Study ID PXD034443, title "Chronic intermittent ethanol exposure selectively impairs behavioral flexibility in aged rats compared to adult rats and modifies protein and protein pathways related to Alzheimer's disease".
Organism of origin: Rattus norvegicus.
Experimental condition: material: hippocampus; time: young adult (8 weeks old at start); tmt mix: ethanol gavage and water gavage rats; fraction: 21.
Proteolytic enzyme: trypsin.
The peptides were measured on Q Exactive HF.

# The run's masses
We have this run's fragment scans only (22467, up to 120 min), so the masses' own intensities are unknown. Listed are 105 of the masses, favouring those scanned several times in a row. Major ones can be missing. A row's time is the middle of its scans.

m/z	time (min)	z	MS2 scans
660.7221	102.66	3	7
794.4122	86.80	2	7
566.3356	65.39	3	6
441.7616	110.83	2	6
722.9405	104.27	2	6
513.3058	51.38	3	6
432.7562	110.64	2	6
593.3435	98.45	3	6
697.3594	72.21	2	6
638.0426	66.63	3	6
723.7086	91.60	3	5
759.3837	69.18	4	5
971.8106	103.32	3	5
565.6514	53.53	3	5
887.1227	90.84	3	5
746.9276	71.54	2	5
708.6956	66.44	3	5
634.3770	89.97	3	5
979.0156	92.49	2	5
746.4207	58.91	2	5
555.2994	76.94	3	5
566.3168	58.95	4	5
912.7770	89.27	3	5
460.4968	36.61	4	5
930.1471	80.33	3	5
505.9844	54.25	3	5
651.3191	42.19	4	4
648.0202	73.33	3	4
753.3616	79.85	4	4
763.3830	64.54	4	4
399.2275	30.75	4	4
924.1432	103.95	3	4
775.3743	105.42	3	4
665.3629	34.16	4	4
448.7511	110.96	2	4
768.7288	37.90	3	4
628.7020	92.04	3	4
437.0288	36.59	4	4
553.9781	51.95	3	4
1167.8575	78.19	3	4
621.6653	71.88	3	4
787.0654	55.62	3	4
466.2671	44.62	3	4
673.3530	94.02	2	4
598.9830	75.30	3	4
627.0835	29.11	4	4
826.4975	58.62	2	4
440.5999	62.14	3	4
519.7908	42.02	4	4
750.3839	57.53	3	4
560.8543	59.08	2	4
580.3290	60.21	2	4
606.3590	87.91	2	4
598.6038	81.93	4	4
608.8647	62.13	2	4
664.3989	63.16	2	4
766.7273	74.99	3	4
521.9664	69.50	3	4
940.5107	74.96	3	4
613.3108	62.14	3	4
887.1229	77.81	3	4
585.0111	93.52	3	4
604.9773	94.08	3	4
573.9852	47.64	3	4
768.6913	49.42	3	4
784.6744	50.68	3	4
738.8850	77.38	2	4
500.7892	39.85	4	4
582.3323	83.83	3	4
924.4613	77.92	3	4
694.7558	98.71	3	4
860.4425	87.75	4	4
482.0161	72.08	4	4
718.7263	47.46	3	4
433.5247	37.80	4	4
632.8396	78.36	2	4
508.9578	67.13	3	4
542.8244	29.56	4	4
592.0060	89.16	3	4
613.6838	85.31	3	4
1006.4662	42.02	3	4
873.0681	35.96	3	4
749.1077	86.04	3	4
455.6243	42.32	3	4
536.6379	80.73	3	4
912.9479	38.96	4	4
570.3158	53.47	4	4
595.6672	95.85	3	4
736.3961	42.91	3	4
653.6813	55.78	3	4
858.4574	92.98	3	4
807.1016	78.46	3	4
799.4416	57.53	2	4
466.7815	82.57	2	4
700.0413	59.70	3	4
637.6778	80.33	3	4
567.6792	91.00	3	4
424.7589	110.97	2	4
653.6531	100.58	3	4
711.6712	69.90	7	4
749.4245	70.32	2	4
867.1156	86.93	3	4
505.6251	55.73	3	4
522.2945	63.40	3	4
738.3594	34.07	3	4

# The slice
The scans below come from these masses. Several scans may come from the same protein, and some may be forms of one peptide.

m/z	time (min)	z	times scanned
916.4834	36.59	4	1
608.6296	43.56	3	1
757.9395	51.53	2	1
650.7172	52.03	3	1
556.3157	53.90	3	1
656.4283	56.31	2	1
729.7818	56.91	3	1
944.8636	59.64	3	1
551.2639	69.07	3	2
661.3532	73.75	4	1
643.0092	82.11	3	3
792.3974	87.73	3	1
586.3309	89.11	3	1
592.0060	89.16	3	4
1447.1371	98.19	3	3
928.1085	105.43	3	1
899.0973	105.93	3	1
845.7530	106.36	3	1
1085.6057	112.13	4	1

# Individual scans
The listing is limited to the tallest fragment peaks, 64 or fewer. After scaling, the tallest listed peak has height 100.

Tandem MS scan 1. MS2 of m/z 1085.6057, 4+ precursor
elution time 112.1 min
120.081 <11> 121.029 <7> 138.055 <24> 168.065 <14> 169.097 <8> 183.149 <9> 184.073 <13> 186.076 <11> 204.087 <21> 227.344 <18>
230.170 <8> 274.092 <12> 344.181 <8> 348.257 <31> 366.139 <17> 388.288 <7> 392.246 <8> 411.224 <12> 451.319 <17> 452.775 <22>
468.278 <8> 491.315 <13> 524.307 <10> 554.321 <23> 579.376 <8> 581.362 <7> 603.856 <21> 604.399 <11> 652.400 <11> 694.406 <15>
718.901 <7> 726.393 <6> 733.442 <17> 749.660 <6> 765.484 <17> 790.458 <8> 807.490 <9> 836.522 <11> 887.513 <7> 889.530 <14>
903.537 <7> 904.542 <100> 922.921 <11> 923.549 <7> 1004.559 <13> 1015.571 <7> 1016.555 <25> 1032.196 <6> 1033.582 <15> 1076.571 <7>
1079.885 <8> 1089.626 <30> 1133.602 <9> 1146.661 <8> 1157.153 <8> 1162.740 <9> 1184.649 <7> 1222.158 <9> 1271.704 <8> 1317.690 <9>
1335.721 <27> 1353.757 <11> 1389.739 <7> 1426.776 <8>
Matched peaks: 451.319 is y1 | 579.376 is y2 | 694.406 is y3 | 807.490 is y4 | 904.542 is y5 | 452.775 is y5²⁺ | 1033.582 is y6 | 1146.661 is y7 | 468.278 is b1 | 581.362 is b2 | 652.400 is b3 | 765.484 is b4 | 836.522 is b5 | 923.549 is b6 | 1353.757 is b10 | 1157.153 is b16²⁺ | 1335.721 is b19²⁺ | 790.458 is y4-NH3 | 887.513 is y5-NH3 | 1015.571 is y6-H2O | 1016.555 is y6-NH3 | 169.097 is internal PA | 411.224 is internal EPAL | 524.307 is internal PALEL
Top hit: [TMTpro]-YIAIASTTVETAEPEK[TMTpro]EVEPALELLEPIDQK[TMTpro]
Estimated confidence: 99%
Also possible: none close

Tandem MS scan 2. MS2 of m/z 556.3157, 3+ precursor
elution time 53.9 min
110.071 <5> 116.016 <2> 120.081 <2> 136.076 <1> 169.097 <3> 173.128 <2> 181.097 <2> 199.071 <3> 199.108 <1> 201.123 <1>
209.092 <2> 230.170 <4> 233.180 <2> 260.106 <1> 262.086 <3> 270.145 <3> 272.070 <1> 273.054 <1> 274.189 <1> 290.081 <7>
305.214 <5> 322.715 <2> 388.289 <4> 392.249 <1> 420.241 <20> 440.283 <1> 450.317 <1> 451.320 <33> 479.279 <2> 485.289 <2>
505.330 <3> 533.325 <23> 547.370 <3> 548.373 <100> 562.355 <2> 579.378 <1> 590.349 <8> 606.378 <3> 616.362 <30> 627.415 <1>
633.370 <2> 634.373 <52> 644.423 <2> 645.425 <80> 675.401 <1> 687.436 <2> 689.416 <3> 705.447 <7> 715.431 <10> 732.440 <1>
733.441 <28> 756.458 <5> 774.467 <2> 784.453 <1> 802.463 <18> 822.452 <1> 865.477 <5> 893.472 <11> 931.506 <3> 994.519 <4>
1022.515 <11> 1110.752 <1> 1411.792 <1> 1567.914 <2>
Matched peaks: 451.320 is y1 | 548.373 is y2 | 645.425 is y3 | 774.467 is y4 | 420.241 is b1 | 533.325 is b2 | 634.373 is b3 | 733.441 is b4 | 893.472 is b5 | 1022.515 is b6 | 627.415 is y3-H2O | 756.458 is y4-H2O | 616.362 is b3-H2O | 715.431 is b4-H2O | 392.249 is a1 | 505.330 is a2 | 606.378 is a3 | 705.447 is a4 | 865.477 is a5 | 994.519 is a6 | 173.128 is internal TV-CO | 201.123 is internal TV | 260.106 is internal VC[Carbamidomethyl] | 262.086 is internal C[Carbamidomethyl]E-CO | 272.070 is internal C[Carbamidomethyl]E-H2O | 290.081 is internal C[Carbamidomethyl]E | 305.214 is tag ion
Top hit: [TMTpro]-DITVC[Carbamidomethyl]EPPK[TMTpro]
Estimated confidence: 50%
Also possible: [TMTpro]-DLTVC[Carbamidomethyl]EPPK[TMTpro] (50%)
Mass alone cannot separate the I and L versions.

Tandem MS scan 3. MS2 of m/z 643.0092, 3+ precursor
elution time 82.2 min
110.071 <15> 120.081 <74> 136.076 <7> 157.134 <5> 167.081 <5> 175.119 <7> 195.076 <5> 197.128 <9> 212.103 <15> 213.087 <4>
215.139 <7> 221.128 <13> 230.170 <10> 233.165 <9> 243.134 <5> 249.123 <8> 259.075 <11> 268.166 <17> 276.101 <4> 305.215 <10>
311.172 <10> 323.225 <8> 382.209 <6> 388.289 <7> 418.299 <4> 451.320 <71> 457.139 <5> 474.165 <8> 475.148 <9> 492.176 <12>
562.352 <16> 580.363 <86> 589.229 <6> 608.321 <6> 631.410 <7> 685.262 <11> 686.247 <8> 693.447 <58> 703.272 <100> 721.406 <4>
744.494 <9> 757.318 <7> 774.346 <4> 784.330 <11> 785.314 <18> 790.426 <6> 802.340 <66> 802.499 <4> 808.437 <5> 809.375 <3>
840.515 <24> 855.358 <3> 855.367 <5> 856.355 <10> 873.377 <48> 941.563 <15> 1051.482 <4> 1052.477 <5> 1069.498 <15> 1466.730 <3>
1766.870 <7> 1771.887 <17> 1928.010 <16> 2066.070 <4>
Matched peaks: 451.320 is y1 | 580.363 is y2 | 693.447 is y3 | 840.515 is y4 | 941.563 is y5 | 276.101 is b2 | 492.176 is b4 | 589.229 is b5 | 703.272 is b6 | 802.340 is b7 | 873.377 is b8 | 562.352 is y2-H2O | 212.103 is b2-CH4SO | 259.075 is b2-NH3 | 474.165 is b4-H2O | 475.148 is b4-NH3 | 685.262 is b6-H2O | 686.247 is b6-NH3 | 784.330 is b7-H2O | 785.314 is b7-NH3 | 809.375 is b8-CH4SO | 855.367 is b8-H2O | 856.355 is b8-NH3 | 1069.498 is b10-H2O | 774.346 is a7 | 197.128 is internal LT-H2O | 213.087 is internal DP | 215.139 is internal LT | 221.128 is internal TF-CO | 243.134 is internal LE | 249.123 is internal TF | 311.172 is internal PNV | 382.209 is internal PNVA | 120.081 is immonium F | 305.215 is tag ion
Top hit: QM[Oxidation]TDPNVALTFLEK[TMTpro]
Estimated confidence: 99%
Also possible: none close

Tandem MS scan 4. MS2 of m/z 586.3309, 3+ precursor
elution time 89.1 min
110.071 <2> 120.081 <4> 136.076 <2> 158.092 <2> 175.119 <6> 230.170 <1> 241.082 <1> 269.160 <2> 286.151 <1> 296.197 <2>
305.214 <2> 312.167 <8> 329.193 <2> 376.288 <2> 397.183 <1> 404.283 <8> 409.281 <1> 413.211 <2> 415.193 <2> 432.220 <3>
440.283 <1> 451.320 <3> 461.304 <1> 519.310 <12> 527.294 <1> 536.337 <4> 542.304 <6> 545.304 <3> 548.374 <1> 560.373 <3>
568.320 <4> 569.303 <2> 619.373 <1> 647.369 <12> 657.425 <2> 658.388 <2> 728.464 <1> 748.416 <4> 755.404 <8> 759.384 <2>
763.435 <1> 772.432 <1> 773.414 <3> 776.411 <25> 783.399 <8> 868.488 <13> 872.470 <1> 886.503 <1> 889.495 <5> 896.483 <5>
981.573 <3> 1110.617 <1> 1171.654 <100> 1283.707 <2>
Matched peaks: 175.119 is y1 | 432.220 is y3 | 545.304 is y4 | 658.388 is y5 | 755.404 is y6 | 868.488 is y7 | 981.573 is y8 | 1110.617 is y9 | 404.283 is b1 | 519.310 is b2 | 647.369 is b3 | 776.411 is b4 | 889.495 is b5 | 158.092 is y1-NH3 | 286.151 is y2-H2O | 415.193 is y3-NH3 | 527.294 is y4-H2O | 759.384 is b4-NH3 | 872.470 is b5-NH3 | 376.288 is a1 | 619.373 is a3 | 748.416 is a4 | 305.214 is tag ion
Top hit: [TMTpro]-VDQEIIN[Ammonia-loss]IIQER
Estimated confidence: 60%
Also possible: another sequence or form (40%)

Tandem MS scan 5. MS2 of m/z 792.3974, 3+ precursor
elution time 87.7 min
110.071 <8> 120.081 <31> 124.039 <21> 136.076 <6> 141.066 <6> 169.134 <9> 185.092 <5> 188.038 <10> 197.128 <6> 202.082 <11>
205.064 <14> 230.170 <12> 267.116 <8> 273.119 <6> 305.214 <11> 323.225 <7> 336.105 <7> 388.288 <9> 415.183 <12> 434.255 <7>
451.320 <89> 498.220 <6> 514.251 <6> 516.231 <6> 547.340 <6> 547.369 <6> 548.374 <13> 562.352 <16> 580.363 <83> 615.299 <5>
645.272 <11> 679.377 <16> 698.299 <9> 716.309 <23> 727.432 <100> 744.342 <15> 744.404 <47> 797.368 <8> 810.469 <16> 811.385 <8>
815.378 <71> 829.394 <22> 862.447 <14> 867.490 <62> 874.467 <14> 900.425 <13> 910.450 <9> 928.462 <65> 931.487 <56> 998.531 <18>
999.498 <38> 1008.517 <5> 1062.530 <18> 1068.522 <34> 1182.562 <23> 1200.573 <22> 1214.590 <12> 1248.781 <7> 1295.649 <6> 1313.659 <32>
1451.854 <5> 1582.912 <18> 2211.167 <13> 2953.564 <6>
Matched peaks: 451.320 is y1 | 580.363 is y2 | 727.432 is y3 | 874.467 is y4 | 931.487 is y5 | 1062.530 is y6 | 197.128 is b2 | 514.251 is b5 | 615.299 is b6 | 744.342 is b7 | 815.378 is b8 | 928.462 is b9 | 999.498 is b10 | 1200.573 is b12 | 1313.659 is b13 | 562.352 is y2-H2O | 810.469 is y4-CH4SO | 867.490 is y5-CH4SO | 998.531 is y6-CH4SO | 797.368 is b8-H2O | 910.450 is b9-H2O | 1068.522 is b11-H2O | 1182.562 is b12-H2O | 1295.649 is b13-H2O | 169.134 is a2 | 185.092 is internal PS | 202.082 is internal SN | 205.064 is internal GM[Oxidation] | 273.119 is internal ASN | 336.105 is internal MGM[Oxidation] | 415.183 is internal PSTE | 516.231 is internal PSTET | 645.272 is internal PSTETE | 120.081 is immonium F | 305.214 is tag ion
Top hit: VPSTETEALASNLMGM[Oxidation]FEK[TMTpro]
Estimated confidence: 98%
Also possible: none close

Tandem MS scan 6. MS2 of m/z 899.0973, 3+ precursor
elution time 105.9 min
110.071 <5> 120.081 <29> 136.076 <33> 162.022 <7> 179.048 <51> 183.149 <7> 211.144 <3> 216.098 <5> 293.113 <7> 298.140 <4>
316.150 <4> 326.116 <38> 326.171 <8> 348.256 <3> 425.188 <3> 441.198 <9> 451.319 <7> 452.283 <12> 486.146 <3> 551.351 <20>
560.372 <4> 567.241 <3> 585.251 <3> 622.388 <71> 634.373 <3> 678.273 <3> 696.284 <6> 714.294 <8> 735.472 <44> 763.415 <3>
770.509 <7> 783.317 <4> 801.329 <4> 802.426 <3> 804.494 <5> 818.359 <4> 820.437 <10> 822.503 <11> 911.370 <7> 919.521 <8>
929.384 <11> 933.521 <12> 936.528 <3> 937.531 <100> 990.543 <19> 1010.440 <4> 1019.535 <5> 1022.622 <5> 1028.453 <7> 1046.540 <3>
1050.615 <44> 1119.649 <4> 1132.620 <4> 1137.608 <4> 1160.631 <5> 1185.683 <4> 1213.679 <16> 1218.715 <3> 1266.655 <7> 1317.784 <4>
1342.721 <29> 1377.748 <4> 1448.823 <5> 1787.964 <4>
Matched peaks: 179.048 is y1 | 326.116 is y2 | 425.188 is y3 | 452.283 is b1 | 551.351 is b2 | 622.388 is b3 | 735.472 is b4 | 822.503 is b5 | 937.531 is b6 | 1050.615 is b7 | 1213.679 is b8 | 1342.721 is b9 | 804.494 is b5-H2O | 919.521 is b6-H2O | 1022.622 is a7 | 1185.683 is a8 | 183.149 is internal PI-CO | 211.144 is internal PI | 216.098 is internal SQ | 293.113 is internal YE | 298.140 is internal ISD-H2O | 316.150 is internal ISD | 326.171 is internal PID | 441.198 is internal PIDD | 585.251 is internal PIDDGS | 120.081 is immonium F | 136.076 is immonium Y
Top hit: [TMTpro]-FVAISDLYEPIDDGSESQVFC[Carbamidomethyl]
Estimated confidence: 99%
Also possible: none close

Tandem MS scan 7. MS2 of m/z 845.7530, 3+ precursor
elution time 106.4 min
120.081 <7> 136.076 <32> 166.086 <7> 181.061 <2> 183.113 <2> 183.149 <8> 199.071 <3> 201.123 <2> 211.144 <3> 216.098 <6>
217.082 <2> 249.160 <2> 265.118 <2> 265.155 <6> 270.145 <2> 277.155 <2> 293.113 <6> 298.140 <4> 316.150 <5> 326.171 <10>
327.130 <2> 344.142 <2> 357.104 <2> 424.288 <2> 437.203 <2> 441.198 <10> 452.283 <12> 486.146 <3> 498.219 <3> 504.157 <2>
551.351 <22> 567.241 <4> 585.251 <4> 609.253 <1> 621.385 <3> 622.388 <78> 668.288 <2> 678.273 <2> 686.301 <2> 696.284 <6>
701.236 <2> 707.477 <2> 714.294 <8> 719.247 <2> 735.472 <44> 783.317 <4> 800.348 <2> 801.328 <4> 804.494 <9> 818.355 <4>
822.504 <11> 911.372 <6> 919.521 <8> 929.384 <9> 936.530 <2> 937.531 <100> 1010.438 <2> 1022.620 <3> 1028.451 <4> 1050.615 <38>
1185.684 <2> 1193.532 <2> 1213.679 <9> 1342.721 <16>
Against scan 6, the neutral mass is about 160.03 Da lighter. Recurring here: that scan's b2, b3, b4, b5, b6, b7, b8 and b9. Shifted by that mass: that scan's y2 to 166.086 (y1 here), y3 to 265.155 (y2 here).
Matched peaks: 166.086 is y1 | 265.155 is y2 | 1193.532 is y11 | 452.283 is b1 | 551.351 is b2 | 622.388 is b3 | 735.472 is b4 | 822.504 is b5 | 937.531 is b6 | 1050.615 is b7 | 1213.679 is b8 | 1342.721 is b9 | 804.494 is b5-H2O | 919.521 is b6-H2O | 424.288 is a1 | 707.477 is a4 | 1022.620 is a7 | 1185.684 is a8 | 183.113 is internal IS-H2O | 183.149 is internal PI-CO | 199.071 is internal SE-H2O | 201.123 is internal IS | 211.144 is internal PI | 216.098 is internal SQ | 217.082 is internal SE | 249.160 is internal LY-CO | 265.118 is internal YE-CO | 277.155 is internal LY | 293.113 is internal YE | 298.140 is internal ISD-H2O | 316.150 is internal ISD | 326.171 is internal PID | 441.198 is internal PIDD | 498.219 is internal PIDDG | 585.251 is internal PIDDGS | 120.081 is immonium F | 136.076 is immonium Y
Top hit: [TMTpro]-FVAISDLYEPIDDGSESQVF
Estimated confidence: 99%
Also possible: none close

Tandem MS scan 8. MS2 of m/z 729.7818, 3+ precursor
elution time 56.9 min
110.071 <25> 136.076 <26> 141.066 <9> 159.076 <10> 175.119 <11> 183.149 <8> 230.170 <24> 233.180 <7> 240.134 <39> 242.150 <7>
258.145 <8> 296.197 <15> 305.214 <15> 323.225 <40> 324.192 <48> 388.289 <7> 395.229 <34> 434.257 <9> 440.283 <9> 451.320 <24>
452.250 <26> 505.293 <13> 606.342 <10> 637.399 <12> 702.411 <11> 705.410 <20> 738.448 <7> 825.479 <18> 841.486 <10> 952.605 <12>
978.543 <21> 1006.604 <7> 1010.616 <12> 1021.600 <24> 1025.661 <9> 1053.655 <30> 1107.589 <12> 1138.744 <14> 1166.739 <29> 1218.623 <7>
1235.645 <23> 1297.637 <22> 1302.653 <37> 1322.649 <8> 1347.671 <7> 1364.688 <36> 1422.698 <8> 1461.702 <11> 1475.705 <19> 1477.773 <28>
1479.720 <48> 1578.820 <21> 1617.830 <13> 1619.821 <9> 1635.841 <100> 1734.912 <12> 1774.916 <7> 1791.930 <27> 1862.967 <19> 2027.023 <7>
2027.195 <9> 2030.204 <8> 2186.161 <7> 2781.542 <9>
Matched peaks: 451.320 is y1 | 637.399 is y2 | 738.448 is y3 | 825.479 is y4 | 1021.600 is y6 | 952.605 is b3 | 1053.655 is b4 | 1166.739 is b5 | 1025.661 is a4 | 1138.744 is a5 | 305.214 is tag ion
Top hit: [TMTpro]-K[TMTpro]SQTLPVSTWK[TMTpro]
Estimated confidence: 90%
Also possible: none close

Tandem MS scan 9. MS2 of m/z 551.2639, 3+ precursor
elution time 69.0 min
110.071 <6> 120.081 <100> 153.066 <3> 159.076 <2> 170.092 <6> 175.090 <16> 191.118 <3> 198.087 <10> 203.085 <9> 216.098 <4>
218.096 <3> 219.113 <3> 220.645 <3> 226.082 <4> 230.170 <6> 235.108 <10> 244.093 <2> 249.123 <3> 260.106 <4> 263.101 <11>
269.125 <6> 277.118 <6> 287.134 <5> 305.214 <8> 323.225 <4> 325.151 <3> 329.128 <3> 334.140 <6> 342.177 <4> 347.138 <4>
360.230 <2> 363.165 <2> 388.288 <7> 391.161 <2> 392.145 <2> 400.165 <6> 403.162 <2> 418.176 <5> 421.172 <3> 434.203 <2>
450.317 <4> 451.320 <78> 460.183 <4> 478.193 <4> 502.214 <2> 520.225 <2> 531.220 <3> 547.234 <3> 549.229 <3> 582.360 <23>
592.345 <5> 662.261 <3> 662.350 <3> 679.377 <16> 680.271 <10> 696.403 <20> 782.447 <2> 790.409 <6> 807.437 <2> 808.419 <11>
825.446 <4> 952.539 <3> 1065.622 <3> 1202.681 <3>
Matched peaks: 451.320 is y1 | 582.360 is y2 | 696.403 is y3 | 825.446 is y4 | 203.085 is b2 | 260.106 is b3 | 347.138 is b4 | 418.176 is b5 | 680.271 is b7 | 679.377 is y3-NH3 | 807.437 is y4-H2O | 808.419 is y4-NH3 | 329.128 is b4-H2O | 400.165 is b5-H2O | 547.234 is b6-H2O | 662.261 is b7-H2O | 175.090 is a2 | 159.076 is internal SA | 191.118 is internal AF-CO | 198.087 is internal AGS-H2O | 216.098 is internal AGS | 219.113 is internal AF | 226.082 is internal EN-H2O | 235.108 is internal FD-CO | 244.093 is internal EN | 249.123 is internal FE-CO | 263.101 is internal FD | 277.118 is internal FE | 287.134 is internal AGSA | 334.140 is internal AFD | 363.165 is internal GSAF | 391.161 is internal FEN | 392.145 is internal DFE | 421.172 is internal SAFD | 120.081 is immonium F | 305.214 is tag ion
Top hit: MAGSAFDFENMK[TMTpro]
Estimated confidence: 99%
Also possible: none close

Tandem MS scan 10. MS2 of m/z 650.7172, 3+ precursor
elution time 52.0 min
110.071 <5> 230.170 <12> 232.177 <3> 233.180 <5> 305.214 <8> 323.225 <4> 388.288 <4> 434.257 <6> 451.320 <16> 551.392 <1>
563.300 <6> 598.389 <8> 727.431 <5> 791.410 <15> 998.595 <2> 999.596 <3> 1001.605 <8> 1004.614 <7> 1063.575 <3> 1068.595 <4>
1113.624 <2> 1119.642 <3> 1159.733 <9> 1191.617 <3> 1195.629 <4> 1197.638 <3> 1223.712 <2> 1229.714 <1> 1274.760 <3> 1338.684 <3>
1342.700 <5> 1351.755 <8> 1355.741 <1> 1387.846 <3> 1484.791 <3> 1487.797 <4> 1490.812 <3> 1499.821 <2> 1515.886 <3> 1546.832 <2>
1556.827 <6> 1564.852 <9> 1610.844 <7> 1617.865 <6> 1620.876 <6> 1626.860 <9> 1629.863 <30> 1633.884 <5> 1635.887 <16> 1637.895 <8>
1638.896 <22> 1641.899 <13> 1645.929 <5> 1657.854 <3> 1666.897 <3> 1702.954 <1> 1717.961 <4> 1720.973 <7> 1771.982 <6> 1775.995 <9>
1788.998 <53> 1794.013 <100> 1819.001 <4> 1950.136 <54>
Matched peaks: 451.320 is y1 | 598.389 is y2 | 727.431 is y3 | 1159.733 is y4 | 1274.760 is y5 | 1387.846 is y6 | 434.257 is b1 | 563.300 is b2 | 791.410 is b4 | 1223.712 is b5 | 1499.821 is b7 | 1950.136 is precursor | 305.214 is tag ion
Top hit: [TMTpro]-EELDK[TMTpro]EFK[TMTpro]
Estimated confidence: 90%
Also possible: none close

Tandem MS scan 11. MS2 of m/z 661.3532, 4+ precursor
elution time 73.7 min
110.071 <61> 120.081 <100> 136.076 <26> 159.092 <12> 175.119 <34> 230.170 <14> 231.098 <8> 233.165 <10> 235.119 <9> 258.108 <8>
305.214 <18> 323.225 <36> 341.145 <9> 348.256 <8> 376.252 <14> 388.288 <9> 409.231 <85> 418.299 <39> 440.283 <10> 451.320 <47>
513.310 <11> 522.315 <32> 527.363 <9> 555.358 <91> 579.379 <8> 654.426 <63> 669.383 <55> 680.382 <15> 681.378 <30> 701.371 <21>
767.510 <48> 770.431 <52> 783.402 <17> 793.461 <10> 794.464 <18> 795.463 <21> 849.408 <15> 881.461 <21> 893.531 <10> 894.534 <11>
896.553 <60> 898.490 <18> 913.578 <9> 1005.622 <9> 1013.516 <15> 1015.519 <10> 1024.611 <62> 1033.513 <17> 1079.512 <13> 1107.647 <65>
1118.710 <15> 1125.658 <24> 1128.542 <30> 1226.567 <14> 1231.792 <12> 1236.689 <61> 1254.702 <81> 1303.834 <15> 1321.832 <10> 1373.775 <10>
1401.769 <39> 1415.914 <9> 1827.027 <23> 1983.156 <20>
Matched peaks: 175.119 is y1 | 409.231 is y3 | 522.315 is y4 | 669.383 is y5 | 770.431 is y6 | 898.490 is y7 | 1013.516 is y8 | 1128.542 is y9 | 418.299 is b1 | 555.358 is b2 | 654.426 is b3 | 767.510 is b4 | 896.553 is b5 | 1024.611 is b6 | 1125.658 is b7 | 1254.702 is b8 | 1401.769 is b9 | 881.461 is y7-NH3 | 1107.647 is b7-H2O | 1236.689 is b8-H2O | 527.363 is a2 | 1373.775 is a9 | 231.098 is internal TE | 235.119 is internal PH | 258.108 is internal EQ | 110.071 is immonium H | 120.081 is immonium F | 305.214 is tag ion
Top hit: [TMTpro]-IHVIEQTEFIDDQTFLPHR
Estimated confidence: 99%
Also possible: none close

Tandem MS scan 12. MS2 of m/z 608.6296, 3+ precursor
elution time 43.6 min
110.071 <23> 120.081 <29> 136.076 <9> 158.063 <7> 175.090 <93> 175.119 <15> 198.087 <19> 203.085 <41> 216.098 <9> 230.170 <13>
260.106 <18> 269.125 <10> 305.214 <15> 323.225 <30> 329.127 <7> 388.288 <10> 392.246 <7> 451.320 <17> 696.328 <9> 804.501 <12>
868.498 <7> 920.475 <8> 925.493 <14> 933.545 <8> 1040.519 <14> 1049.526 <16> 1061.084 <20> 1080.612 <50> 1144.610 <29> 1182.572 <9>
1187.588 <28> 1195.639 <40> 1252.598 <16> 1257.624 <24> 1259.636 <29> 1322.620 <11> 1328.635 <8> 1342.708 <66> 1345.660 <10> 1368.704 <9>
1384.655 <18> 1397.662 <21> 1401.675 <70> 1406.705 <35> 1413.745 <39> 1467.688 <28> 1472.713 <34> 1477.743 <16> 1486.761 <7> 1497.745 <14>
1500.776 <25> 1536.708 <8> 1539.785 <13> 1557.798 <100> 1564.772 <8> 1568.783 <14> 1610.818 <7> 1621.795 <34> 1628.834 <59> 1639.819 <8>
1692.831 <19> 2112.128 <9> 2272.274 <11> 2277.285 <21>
Compared with scan 9, this peptide measures about 172.10 Da heavier. Recurring here: that scan's b2 and b3. Shifted by that mass: that scan's y3 to 868.498 (y4 here).
Matched peaks: 175.119 is y1 | 868.498 is y4 | 1144.610 is y6 | 1259.636 is y7 | 1406.705 is y8 | 1477.743 is y9 | 1564.772 is y10 | 1621.795 is y11 | 1692.831 is y12 | 203.085 is b2 | 260.106 is b3 | 804.501 is y4-CH4SO | 933.545 is y5-CH4SO | 1080.612 is y6-CH4SO | 1195.639 is y7-CH4SO | 1342.708 is y8-CH4SO | 1413.745 is y9-CH4SO | 1500.776 is y10-CH4SO | 1557.798 is y11-CH4SO | 1628.834 is y12-CH4SO | 329.127 is b4-H2O | 175.090 is a2 | 198.087 is internal AGS-H2O | 216.098 is internal AGS | 120.081 is immonium F | 305.214 is tag ion
Top hit: MAGSAFDFENM[Oxidation]K[TMTpro]R
Estimated confidence: 99%
Also possible: none close

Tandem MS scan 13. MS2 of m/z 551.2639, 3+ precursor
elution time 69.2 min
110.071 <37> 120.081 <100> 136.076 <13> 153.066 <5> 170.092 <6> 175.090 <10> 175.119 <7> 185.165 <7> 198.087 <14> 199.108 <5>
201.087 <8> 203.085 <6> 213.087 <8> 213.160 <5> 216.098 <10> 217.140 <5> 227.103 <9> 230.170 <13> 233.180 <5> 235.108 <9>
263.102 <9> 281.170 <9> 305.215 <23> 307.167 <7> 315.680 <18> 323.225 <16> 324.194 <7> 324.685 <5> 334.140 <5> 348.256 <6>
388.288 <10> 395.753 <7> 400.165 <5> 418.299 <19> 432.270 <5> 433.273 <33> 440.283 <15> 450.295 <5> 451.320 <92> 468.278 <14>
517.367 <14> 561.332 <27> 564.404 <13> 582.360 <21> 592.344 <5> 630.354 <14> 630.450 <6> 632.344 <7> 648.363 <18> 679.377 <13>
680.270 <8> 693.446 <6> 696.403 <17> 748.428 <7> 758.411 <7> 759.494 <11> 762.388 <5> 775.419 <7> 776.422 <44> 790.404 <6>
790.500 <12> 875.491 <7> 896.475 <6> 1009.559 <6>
The same precursor as scan 9 and at about the same time. Shared peaks include scan 9's b2, b7, y1, y2 and y3.
Matched peaks: 451.320 is y1 | 582.360 is y2 | 696.403 is y3 | 203.085 is b2 | 680.270 is b7 | 679.377 is y3-NH3 | 400.165 is b5-H2O | 175.090 is a2 | 198.087 is internal AGS-H2O | 216.098 is internal AGS | 334.140 is internal AFD | 120.081 is immonium F | 305.215 is tag ion
Top hit: MAGSAFDFENMK[TMTpro]
Estimated confidence: 85%
Also possible: another sequence or form (15%)

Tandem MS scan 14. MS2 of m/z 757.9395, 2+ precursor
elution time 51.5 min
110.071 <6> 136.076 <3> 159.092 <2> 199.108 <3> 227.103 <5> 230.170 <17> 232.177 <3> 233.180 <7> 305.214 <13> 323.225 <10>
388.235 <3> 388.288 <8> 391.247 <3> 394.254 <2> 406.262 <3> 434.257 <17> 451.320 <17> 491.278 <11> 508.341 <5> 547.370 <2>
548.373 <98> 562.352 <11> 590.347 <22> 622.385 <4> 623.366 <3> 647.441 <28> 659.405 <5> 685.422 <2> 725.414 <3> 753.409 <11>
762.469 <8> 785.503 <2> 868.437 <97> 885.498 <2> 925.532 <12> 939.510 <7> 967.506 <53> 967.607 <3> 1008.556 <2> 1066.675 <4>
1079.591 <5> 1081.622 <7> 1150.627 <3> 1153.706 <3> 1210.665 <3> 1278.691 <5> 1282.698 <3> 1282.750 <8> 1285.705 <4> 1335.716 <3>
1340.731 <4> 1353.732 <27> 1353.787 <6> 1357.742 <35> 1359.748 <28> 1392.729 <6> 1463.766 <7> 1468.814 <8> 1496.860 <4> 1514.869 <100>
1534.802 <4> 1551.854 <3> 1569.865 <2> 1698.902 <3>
Matched peaks: 451.320 is y1 | 548.373 is y2 | 647.441 is y3 | 762.469 is y4 | 925.532 is y5 | 1081.622 is y7 | 434.257 is b1 | 491.278 is b2 | 590.347 is b3 | 753.409 is b4 | 868.437 is b5 | 967.506 is b6 | 406.262 is a1 | 562.352 is a3 | 725.414 is a4 | 939.510 is a6 | 1514.869 is precursor | 136.076 is immonium Y | 305.214 is tag ion
Top hit: [TMTpro]-EGVYDVPK[TMTpro]
Estimated confidence: 99%
Also possible: none close

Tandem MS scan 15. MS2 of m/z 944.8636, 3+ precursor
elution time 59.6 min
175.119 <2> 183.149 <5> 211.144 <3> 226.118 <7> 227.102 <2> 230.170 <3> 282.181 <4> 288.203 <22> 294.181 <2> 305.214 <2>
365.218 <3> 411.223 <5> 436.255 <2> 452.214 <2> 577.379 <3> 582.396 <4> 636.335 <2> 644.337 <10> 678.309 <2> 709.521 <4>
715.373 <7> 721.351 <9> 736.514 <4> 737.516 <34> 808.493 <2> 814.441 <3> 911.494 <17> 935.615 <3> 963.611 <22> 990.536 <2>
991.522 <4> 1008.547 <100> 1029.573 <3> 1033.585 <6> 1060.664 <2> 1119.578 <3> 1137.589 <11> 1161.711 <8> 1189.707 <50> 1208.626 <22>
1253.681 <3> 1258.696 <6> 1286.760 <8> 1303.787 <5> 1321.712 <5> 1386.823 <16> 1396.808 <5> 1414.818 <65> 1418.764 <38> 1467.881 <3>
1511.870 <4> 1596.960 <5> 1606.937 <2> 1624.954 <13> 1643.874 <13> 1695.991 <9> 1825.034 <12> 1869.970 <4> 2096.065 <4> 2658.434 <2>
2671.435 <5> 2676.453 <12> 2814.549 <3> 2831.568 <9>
Matched peaks: 175.119 is y1 | 288.203 is y2 | 644.337 is y6 | 715.373 is y7 | 814.441 is y8 | 911.494 is y9 | 1008.547 is y10 | 1137.589 is y11 | 1208.626 is y12 | 1321.712 is y13 | 1418.764 is y14 | 1643.874 is y16 | 1869.970 is y18 | 2096.065 is y20 | 737.516 is b1 | 963.611 is b3 | 1060.664 is b4 | 1189.707 is b5 | 1286.760 is b6 | 1414.818 is b7 | 1511.870 is b8 | 1624.954 is b9 | 1695.991 is b10 | 1825.034 is b11 | 990.536 is y10-H2O | 991.522 is y10-NH3 | 1119.578 is y11-H2O | 1396.808 is b7-H2O | 1606.937 is b9-H2O | 709.521 is a1 | 935.615 is a3 | 1161.711 is a5 | 1386.823 is a7 | 1596.960 is a9 | 183.149 is internal PI-CO | 211.144 is internal PI | 226.118 is internal PQ | 227.102 is internal PE | 282.181 is internal PIA | 294.181 is internal PPV | 365.218 is internal PPVA | 411.223 is internal PIAE | 436.255 is internal PQPI | 452.214 is internal PEPQ | 636.335 is internal PQPIAE | 678.309 is internal PEPEPQ | 305.214 is tag ion
Top hit: [TMTpro]-K[TMTpro]PEPEPQPIAEPPVAPSGDLR
Estimated confidence: 99%
Also possible: none close

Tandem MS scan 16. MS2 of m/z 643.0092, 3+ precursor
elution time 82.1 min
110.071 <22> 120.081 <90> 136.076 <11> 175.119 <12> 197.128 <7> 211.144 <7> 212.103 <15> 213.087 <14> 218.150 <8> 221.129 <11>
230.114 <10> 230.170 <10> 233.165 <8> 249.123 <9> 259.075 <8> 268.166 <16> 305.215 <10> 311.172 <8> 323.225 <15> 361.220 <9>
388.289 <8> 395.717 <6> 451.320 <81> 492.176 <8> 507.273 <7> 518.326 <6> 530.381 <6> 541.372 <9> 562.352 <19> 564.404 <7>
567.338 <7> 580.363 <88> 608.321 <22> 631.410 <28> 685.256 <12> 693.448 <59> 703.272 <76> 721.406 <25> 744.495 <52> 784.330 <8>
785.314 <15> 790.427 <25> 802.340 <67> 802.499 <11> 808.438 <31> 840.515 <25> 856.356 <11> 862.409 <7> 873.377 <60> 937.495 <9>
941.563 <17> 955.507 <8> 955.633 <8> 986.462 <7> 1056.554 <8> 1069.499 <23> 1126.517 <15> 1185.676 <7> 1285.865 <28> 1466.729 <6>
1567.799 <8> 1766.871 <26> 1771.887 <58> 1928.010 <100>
Same precursor as scan 3 and at about the same time. The peaks in common include scan 3's b6, b7, b8, y1, y2, y3, y4 and y5.
Matched peaks: 451.320 is y1 | 580.363 is y2 | 693.448 is y3 | 840.515 is y4 | 941.563 is y5 | 492.176 is b4 | 703.272 is b6 | 802.340 is b7 | 873.377 is b8 | 986.462 is b9 | 562.352 is y2-H2O | 212.103 is b2-CH4SO | 259.075 is b2-NH3 | 685.256 is b6-H2O | 784.330 is b7-H2O | 785.314 is b7-NH3 | 856.356 is b8-NH3 | 1069.499 is b10-H2O | 213.087 is internal DP | 221.129 is internal TF-CO | 249.123 is internal TF | 311.172 is internal PNV | 120.081 is immonium F | 305.215 is tag ion
Top hit: QM[Oxidation]TDPNVALTFLEK[TMTpro]
Estimated confidence: 95%
Also possible: QTM[Oxidation]DPNVALTFLEK[TMTpro] (5%)
The peaks leave doubt about the order of one residue pair.

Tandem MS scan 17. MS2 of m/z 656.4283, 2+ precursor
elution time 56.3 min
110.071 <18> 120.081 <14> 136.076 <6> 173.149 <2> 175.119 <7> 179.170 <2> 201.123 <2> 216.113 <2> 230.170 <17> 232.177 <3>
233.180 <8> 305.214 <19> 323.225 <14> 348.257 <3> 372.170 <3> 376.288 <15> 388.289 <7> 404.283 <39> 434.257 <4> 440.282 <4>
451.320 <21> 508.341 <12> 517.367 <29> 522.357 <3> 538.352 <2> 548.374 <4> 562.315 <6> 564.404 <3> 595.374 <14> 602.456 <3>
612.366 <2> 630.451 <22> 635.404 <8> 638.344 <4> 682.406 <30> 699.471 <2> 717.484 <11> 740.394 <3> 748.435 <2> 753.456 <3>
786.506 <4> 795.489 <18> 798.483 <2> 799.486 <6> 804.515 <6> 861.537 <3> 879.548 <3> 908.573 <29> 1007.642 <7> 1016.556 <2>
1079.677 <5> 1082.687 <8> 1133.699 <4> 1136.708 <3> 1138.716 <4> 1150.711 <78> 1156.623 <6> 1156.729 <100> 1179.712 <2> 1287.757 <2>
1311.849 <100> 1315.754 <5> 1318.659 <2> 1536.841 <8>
Matched peaks: 451.320 is y1 | 508.341 is y2 | 595.374 is y3 | 682.406 is y4 | 795.489 is y5 | 908.573 is y6 | 404.283 is b1 | 517.367 is b2 | 630.451 is b3 | 717.484 is b4 | 804.515 is b5 | 861.537 is b6 | 699.471 is b4-H2O | 786.506 is b5-H2O | 376.288 is a1 | 602.456 is a3 | 1311.849 is precursor | 305.214 is tag ion
Top hit: [TMTpro]-VLISSGK[TMTpro]
Estimated confidence: 90%
Also possible: [TMTpro]-VLLSSGK[TMTpro] (10%)
Mass alone cannot separate the I and L versions.

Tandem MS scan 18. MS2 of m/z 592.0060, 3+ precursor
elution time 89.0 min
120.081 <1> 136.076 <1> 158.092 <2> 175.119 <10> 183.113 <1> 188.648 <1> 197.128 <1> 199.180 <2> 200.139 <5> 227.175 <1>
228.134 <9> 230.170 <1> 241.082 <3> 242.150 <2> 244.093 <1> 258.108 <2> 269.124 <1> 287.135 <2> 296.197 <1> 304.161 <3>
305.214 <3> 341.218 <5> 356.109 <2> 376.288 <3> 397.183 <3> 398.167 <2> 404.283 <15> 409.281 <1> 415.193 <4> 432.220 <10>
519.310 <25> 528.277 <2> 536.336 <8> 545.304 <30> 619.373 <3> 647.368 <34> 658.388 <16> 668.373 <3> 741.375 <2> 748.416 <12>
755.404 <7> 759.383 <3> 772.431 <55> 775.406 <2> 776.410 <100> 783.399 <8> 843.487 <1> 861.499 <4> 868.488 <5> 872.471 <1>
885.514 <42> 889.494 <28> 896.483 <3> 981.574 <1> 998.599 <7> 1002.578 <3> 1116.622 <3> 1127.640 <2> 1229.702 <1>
Matched peaks: 175.119 is y1 | 304.161 is y2 | 432.220 is y3 | 545.304 is y4 | 658.388 is y5 | 772.431 is y6 | 885.514 is y7 | 998.599 is y8 | 1127.640 is y9 | 404.283 is b1 | 519.310 is b2 | 647.368 is b3 | 776.410 is b4 | 889.494 is b5 | 1002.578 is b6 | 1116.622 is b7 | 1229.702 is b8 | 158.092 is y1-NH3 | 287.135 is y2-NH3 | 415.193 is y3-NH3 | 528.277 is y4-NH3 | 755.404 is y6-NH3 | 868.488 is y7-NH3 | 981.574 is y8-NH3 | 759.383 is b4-NH3 | 872.471 is b5-NH3 | 376.288 is a1 | 619.373 is a3 | 748.416 is a4 | 861.499 is a5 | 199.180 is internal II-CO | 200.139 is internal IN-CO | 227.175 is internal II | 228.134 is internal IN | 242.150 is internal IQ | 244.093 is internal DQ | 258.108 is internal QE | 341.218 is internal IIN | 305.214 is tag ion
Top hit: [TMTpro]-VDQEIINIIQER
Estimated confidence: 99%
Also possible: none close

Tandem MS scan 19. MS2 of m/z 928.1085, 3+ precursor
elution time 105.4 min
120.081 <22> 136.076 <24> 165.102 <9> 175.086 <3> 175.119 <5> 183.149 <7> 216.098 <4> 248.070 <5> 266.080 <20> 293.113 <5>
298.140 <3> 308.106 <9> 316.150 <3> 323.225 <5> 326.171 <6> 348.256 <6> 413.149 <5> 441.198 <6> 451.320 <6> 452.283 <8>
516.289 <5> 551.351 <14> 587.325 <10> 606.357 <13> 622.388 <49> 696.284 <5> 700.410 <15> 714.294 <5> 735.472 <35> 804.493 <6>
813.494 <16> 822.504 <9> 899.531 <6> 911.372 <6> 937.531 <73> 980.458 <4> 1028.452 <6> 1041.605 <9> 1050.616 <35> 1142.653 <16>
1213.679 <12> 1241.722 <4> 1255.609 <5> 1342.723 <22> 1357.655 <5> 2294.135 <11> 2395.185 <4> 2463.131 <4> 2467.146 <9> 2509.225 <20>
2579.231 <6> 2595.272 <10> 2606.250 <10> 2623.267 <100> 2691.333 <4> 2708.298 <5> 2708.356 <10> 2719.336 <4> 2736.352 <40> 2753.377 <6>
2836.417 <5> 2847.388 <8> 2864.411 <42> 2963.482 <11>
Against scan 6, the neutral mass is about 87.03 Da heavier. Recurring here: scan 6's b2, b3, b4, b5, b6, b7, b8 and b9. Moved by the same mass: that scan's y1 to 266.080 (y2 here), y2 to 413.149 (y3 here).
Matched peaks: 266.080 is y2 | 413.149 is y3 | 452.283 is b1 | 551.351 is b2 | 622.388 is b3 | 735.472 is b4 | 822.504 is b5 | 937.531 is b6 | 1050.616 is b7 | 1213.679 is b8 | 1342.723 is b9 | 248.070 is y2-H2O | 804.493 is b5-H2O | 298.140 is internal ISD-H2O | 316.150 is internal ISD | 326.171 is internal PID | 441.198 is internal PIDD | 120.081 is immonium F | 136.076 is immonium Y
Top hit: [TMTpro]-FVAISDLYEPIDDGSESQVFC[Carbamidomethyl]S
Estimated confidence: 99%
Also possible: none close

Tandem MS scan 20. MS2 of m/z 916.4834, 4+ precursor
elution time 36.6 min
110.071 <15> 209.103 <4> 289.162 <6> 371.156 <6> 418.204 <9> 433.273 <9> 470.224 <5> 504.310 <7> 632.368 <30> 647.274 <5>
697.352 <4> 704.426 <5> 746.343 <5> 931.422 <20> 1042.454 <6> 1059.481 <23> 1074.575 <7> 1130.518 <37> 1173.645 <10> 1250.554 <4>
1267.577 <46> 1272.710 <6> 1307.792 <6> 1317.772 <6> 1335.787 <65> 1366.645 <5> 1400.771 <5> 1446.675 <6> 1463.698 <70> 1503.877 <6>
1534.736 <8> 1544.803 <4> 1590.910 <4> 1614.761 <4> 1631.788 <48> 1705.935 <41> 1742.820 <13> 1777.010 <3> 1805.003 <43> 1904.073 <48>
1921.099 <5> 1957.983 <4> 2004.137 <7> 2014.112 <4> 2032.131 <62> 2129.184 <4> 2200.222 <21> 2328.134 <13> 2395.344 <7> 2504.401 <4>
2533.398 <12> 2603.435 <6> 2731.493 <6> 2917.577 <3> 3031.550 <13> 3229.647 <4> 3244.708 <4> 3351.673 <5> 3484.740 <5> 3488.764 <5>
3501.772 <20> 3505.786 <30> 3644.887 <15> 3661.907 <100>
Matched peaks: 289.162 is y2 | 418.204 is y3 | 647.274 is y5 | 746.343 is y6 | 931.422 is y8 | 1059.481 is y9 | 1130.518 is y10 | 1267.577 is y11 | 1366.645 is y12 | 1463.698 is y13 | 1534.736 is y14 | 1631.788 is y15 | 1957.983 is y18 | 2328.134 is y22 | 3031.550 is y26 | 433.273 is b1 | 504.310 is b2 | 632.368 is b3 | 1335.787 is b7 | 1503.877 is b9 | 1590.910 is b10 | 1705.935 is b11 | 1805.003 is b12 | 1904.073 is b13 | 2032.131 is b14 | 2129.184 is b15 | 2200.222 is b16 | 2533.398 is b19 | 2917.577 is b23 | 1042.454 is y9-NH3 | 1250.554 is y11-NH3 | 1446.675 is y13-NH3 | 1614.761 is y15-NH3 | 1742.820 is y16-NH3 | 1317.772 is b7-H2O | 2014.112 is b14-H2O | 1307.792 is a7 | 1777.010 is a12 | 2004.137 is a14 | 209.103 is internal HA | 371.156 is internal PASD | 470.224 is internal PASDV | 704.426 is internal PSSK[TMTpro] | 110.071 is immonium H
Top hit: [TMTpro]-QAQPSSK[TMTpro]PASDVVQPAPVHAQGQVNDENR
Estimated confidence: 99%
Also possible: none close

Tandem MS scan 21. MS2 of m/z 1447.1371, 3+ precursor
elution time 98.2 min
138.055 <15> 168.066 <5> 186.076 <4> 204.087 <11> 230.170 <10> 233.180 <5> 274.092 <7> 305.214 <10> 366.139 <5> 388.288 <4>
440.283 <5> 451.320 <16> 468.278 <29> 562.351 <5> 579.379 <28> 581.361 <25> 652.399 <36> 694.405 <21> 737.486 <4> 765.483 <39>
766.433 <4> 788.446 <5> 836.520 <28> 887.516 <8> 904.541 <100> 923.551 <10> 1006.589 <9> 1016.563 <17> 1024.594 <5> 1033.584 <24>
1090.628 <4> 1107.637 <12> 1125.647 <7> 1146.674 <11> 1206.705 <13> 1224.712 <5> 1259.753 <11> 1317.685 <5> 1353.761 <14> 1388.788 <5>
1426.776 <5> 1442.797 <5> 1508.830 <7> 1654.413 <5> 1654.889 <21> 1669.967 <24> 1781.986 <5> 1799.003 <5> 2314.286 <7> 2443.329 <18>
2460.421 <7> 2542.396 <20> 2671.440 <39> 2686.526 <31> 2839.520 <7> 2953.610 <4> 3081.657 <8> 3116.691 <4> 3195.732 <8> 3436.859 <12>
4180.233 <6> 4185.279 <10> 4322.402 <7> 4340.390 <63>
The same neutral mass as scan 1, in a different charge state, but 14 min earlier. Recurring here: that scan's b6, b10, y1, y2, y3, y5, y6 and y7.
Matched peaks: 451.320 is y1 | 579.379 is y2 | 694.405 is y3 | 904.541 is y5 | 1033.584 is y6 | 1146.674 is y7 | 1259.753 is y8 | 1388.788 is y9 | 1669.967 is y12 | 1799.003 is y13 | 468.278 is b1 | 581.361 is b2 | 652.399 is b3 | 765.483 is b4 | 836.520 is b5 | 923.551 is b6 | 1024.594 is b7 | 1125.647 is b8 | 1224.712 is b9 | 1353.761 is b10 | 1654.889 is b13 | 562.351 is y2-NH3 | 887.516 is y5-NH3 | 1016.563 is y6-NH3 | 1781.986 is y13-NH3 | 1006.589 is b7-H2O | 1107.637 is b8-H2O | 1206.705 is b9-H2O | 440.283 is a1 | 737.486 is a4 | 788.446 is internal EPEK[TMTpro] | 305.214 is tag ion
Top hit: [TMTpro]-YIAIASTTVETAEPEK[TMTpro]EVEPALELLEPIDQK[TMTpro]
Estimated confidence: 99%
Also possible: none close

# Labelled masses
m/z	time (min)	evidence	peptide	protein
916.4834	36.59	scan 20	[TMTpro]-QAQPSSK[TMTpro]PASDVVQPAPVHAQGQVNDENR	Lsm14b
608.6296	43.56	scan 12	MAGSAFDFENM[Oxidation]K[TMTpro]R	Gdi1
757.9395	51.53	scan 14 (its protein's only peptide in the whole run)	[TMTpro]-EGVYDVPK[TMTpro]	Dab1 (rests on one peptide)
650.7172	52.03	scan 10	[TMTpro]-EELDK[TMTpro]EFK[TMTpro]	Lsm14b
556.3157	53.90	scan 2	[TMTpro]-DITVC[Carbamidomethyl]EPPK[TMTpro] (I or L uncertain)	Lsm14b
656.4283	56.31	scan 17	[TMTpro]-VLISSGK[TMTpro]	Col6a3
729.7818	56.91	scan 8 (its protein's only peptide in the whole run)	[TMTpro]-K[TMTpro]SQTLPVSTWK[TMTpro]	Exoc3l4 (rests on one peptide)
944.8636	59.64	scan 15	[TMTpro]-K[TMTpro]PEPEPQPIAEPPVAPSGDLR	Tbc1d22a
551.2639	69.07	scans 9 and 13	MAGSAFDFENMK[TMTpro]	Gdi1
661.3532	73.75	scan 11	[TMTpro]-IHVIEQTEFIDDQTFLPHR	Arhgap5
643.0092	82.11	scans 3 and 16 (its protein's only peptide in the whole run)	QM[Oxidation]TDPNVALTFLEK[TMTpro]	Psmd13 (rests on one peptide)
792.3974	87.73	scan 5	VPSTETEALASNLMGM[Oxidation]FEK[TMTpro]	Gdi1
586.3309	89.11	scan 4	[TMTpro]-VDQEIIN[Ammonia-loss]IIQER (uncertain)	Ndufb10, if the peptide is right
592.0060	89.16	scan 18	[TMTpro]-VDQEIINIIQER	Ndufb10
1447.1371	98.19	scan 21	[TMTpro]-YIAIASTTVETAEPEK[TMTpro]EVEPALELLEPIDQK[TMTpro]	Gdi1
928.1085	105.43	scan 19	[TMTpro]-FVAISDLYEPIDDGSESQVFC[Carbamidomethyl]S	Gdi1
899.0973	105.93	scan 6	[TMTpro]-FVAISDLYEPIDDGSESQVFC[Carbamidomethyl]	Gdi1
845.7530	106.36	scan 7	[TMTpro]-FVAISDLYEPIDDGSESQVF	Gdi1
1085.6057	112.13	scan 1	[TMTpro]-YIAIASTTVETAEPEK[TMTpro]EVEPALELLEPIDQK[TMTpro]	Gdi1

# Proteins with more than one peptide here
- Scans 1, 5, 6, 7, 9, 12, 13, 19 and 21: 7 peptides of Rab GDP dissociation inhibitor alpha (Gdi1, P50398). These scans cover residues 119-137, 349-401 and 424-436 of its 447 residues.
- Scans 2, 10 and 20: 3 peptides of LSM family member 14B (Lsm14b, A0A0G2JZY0). These scans cover residues 169-177, 321-349 and 397-404 of its 517 residues.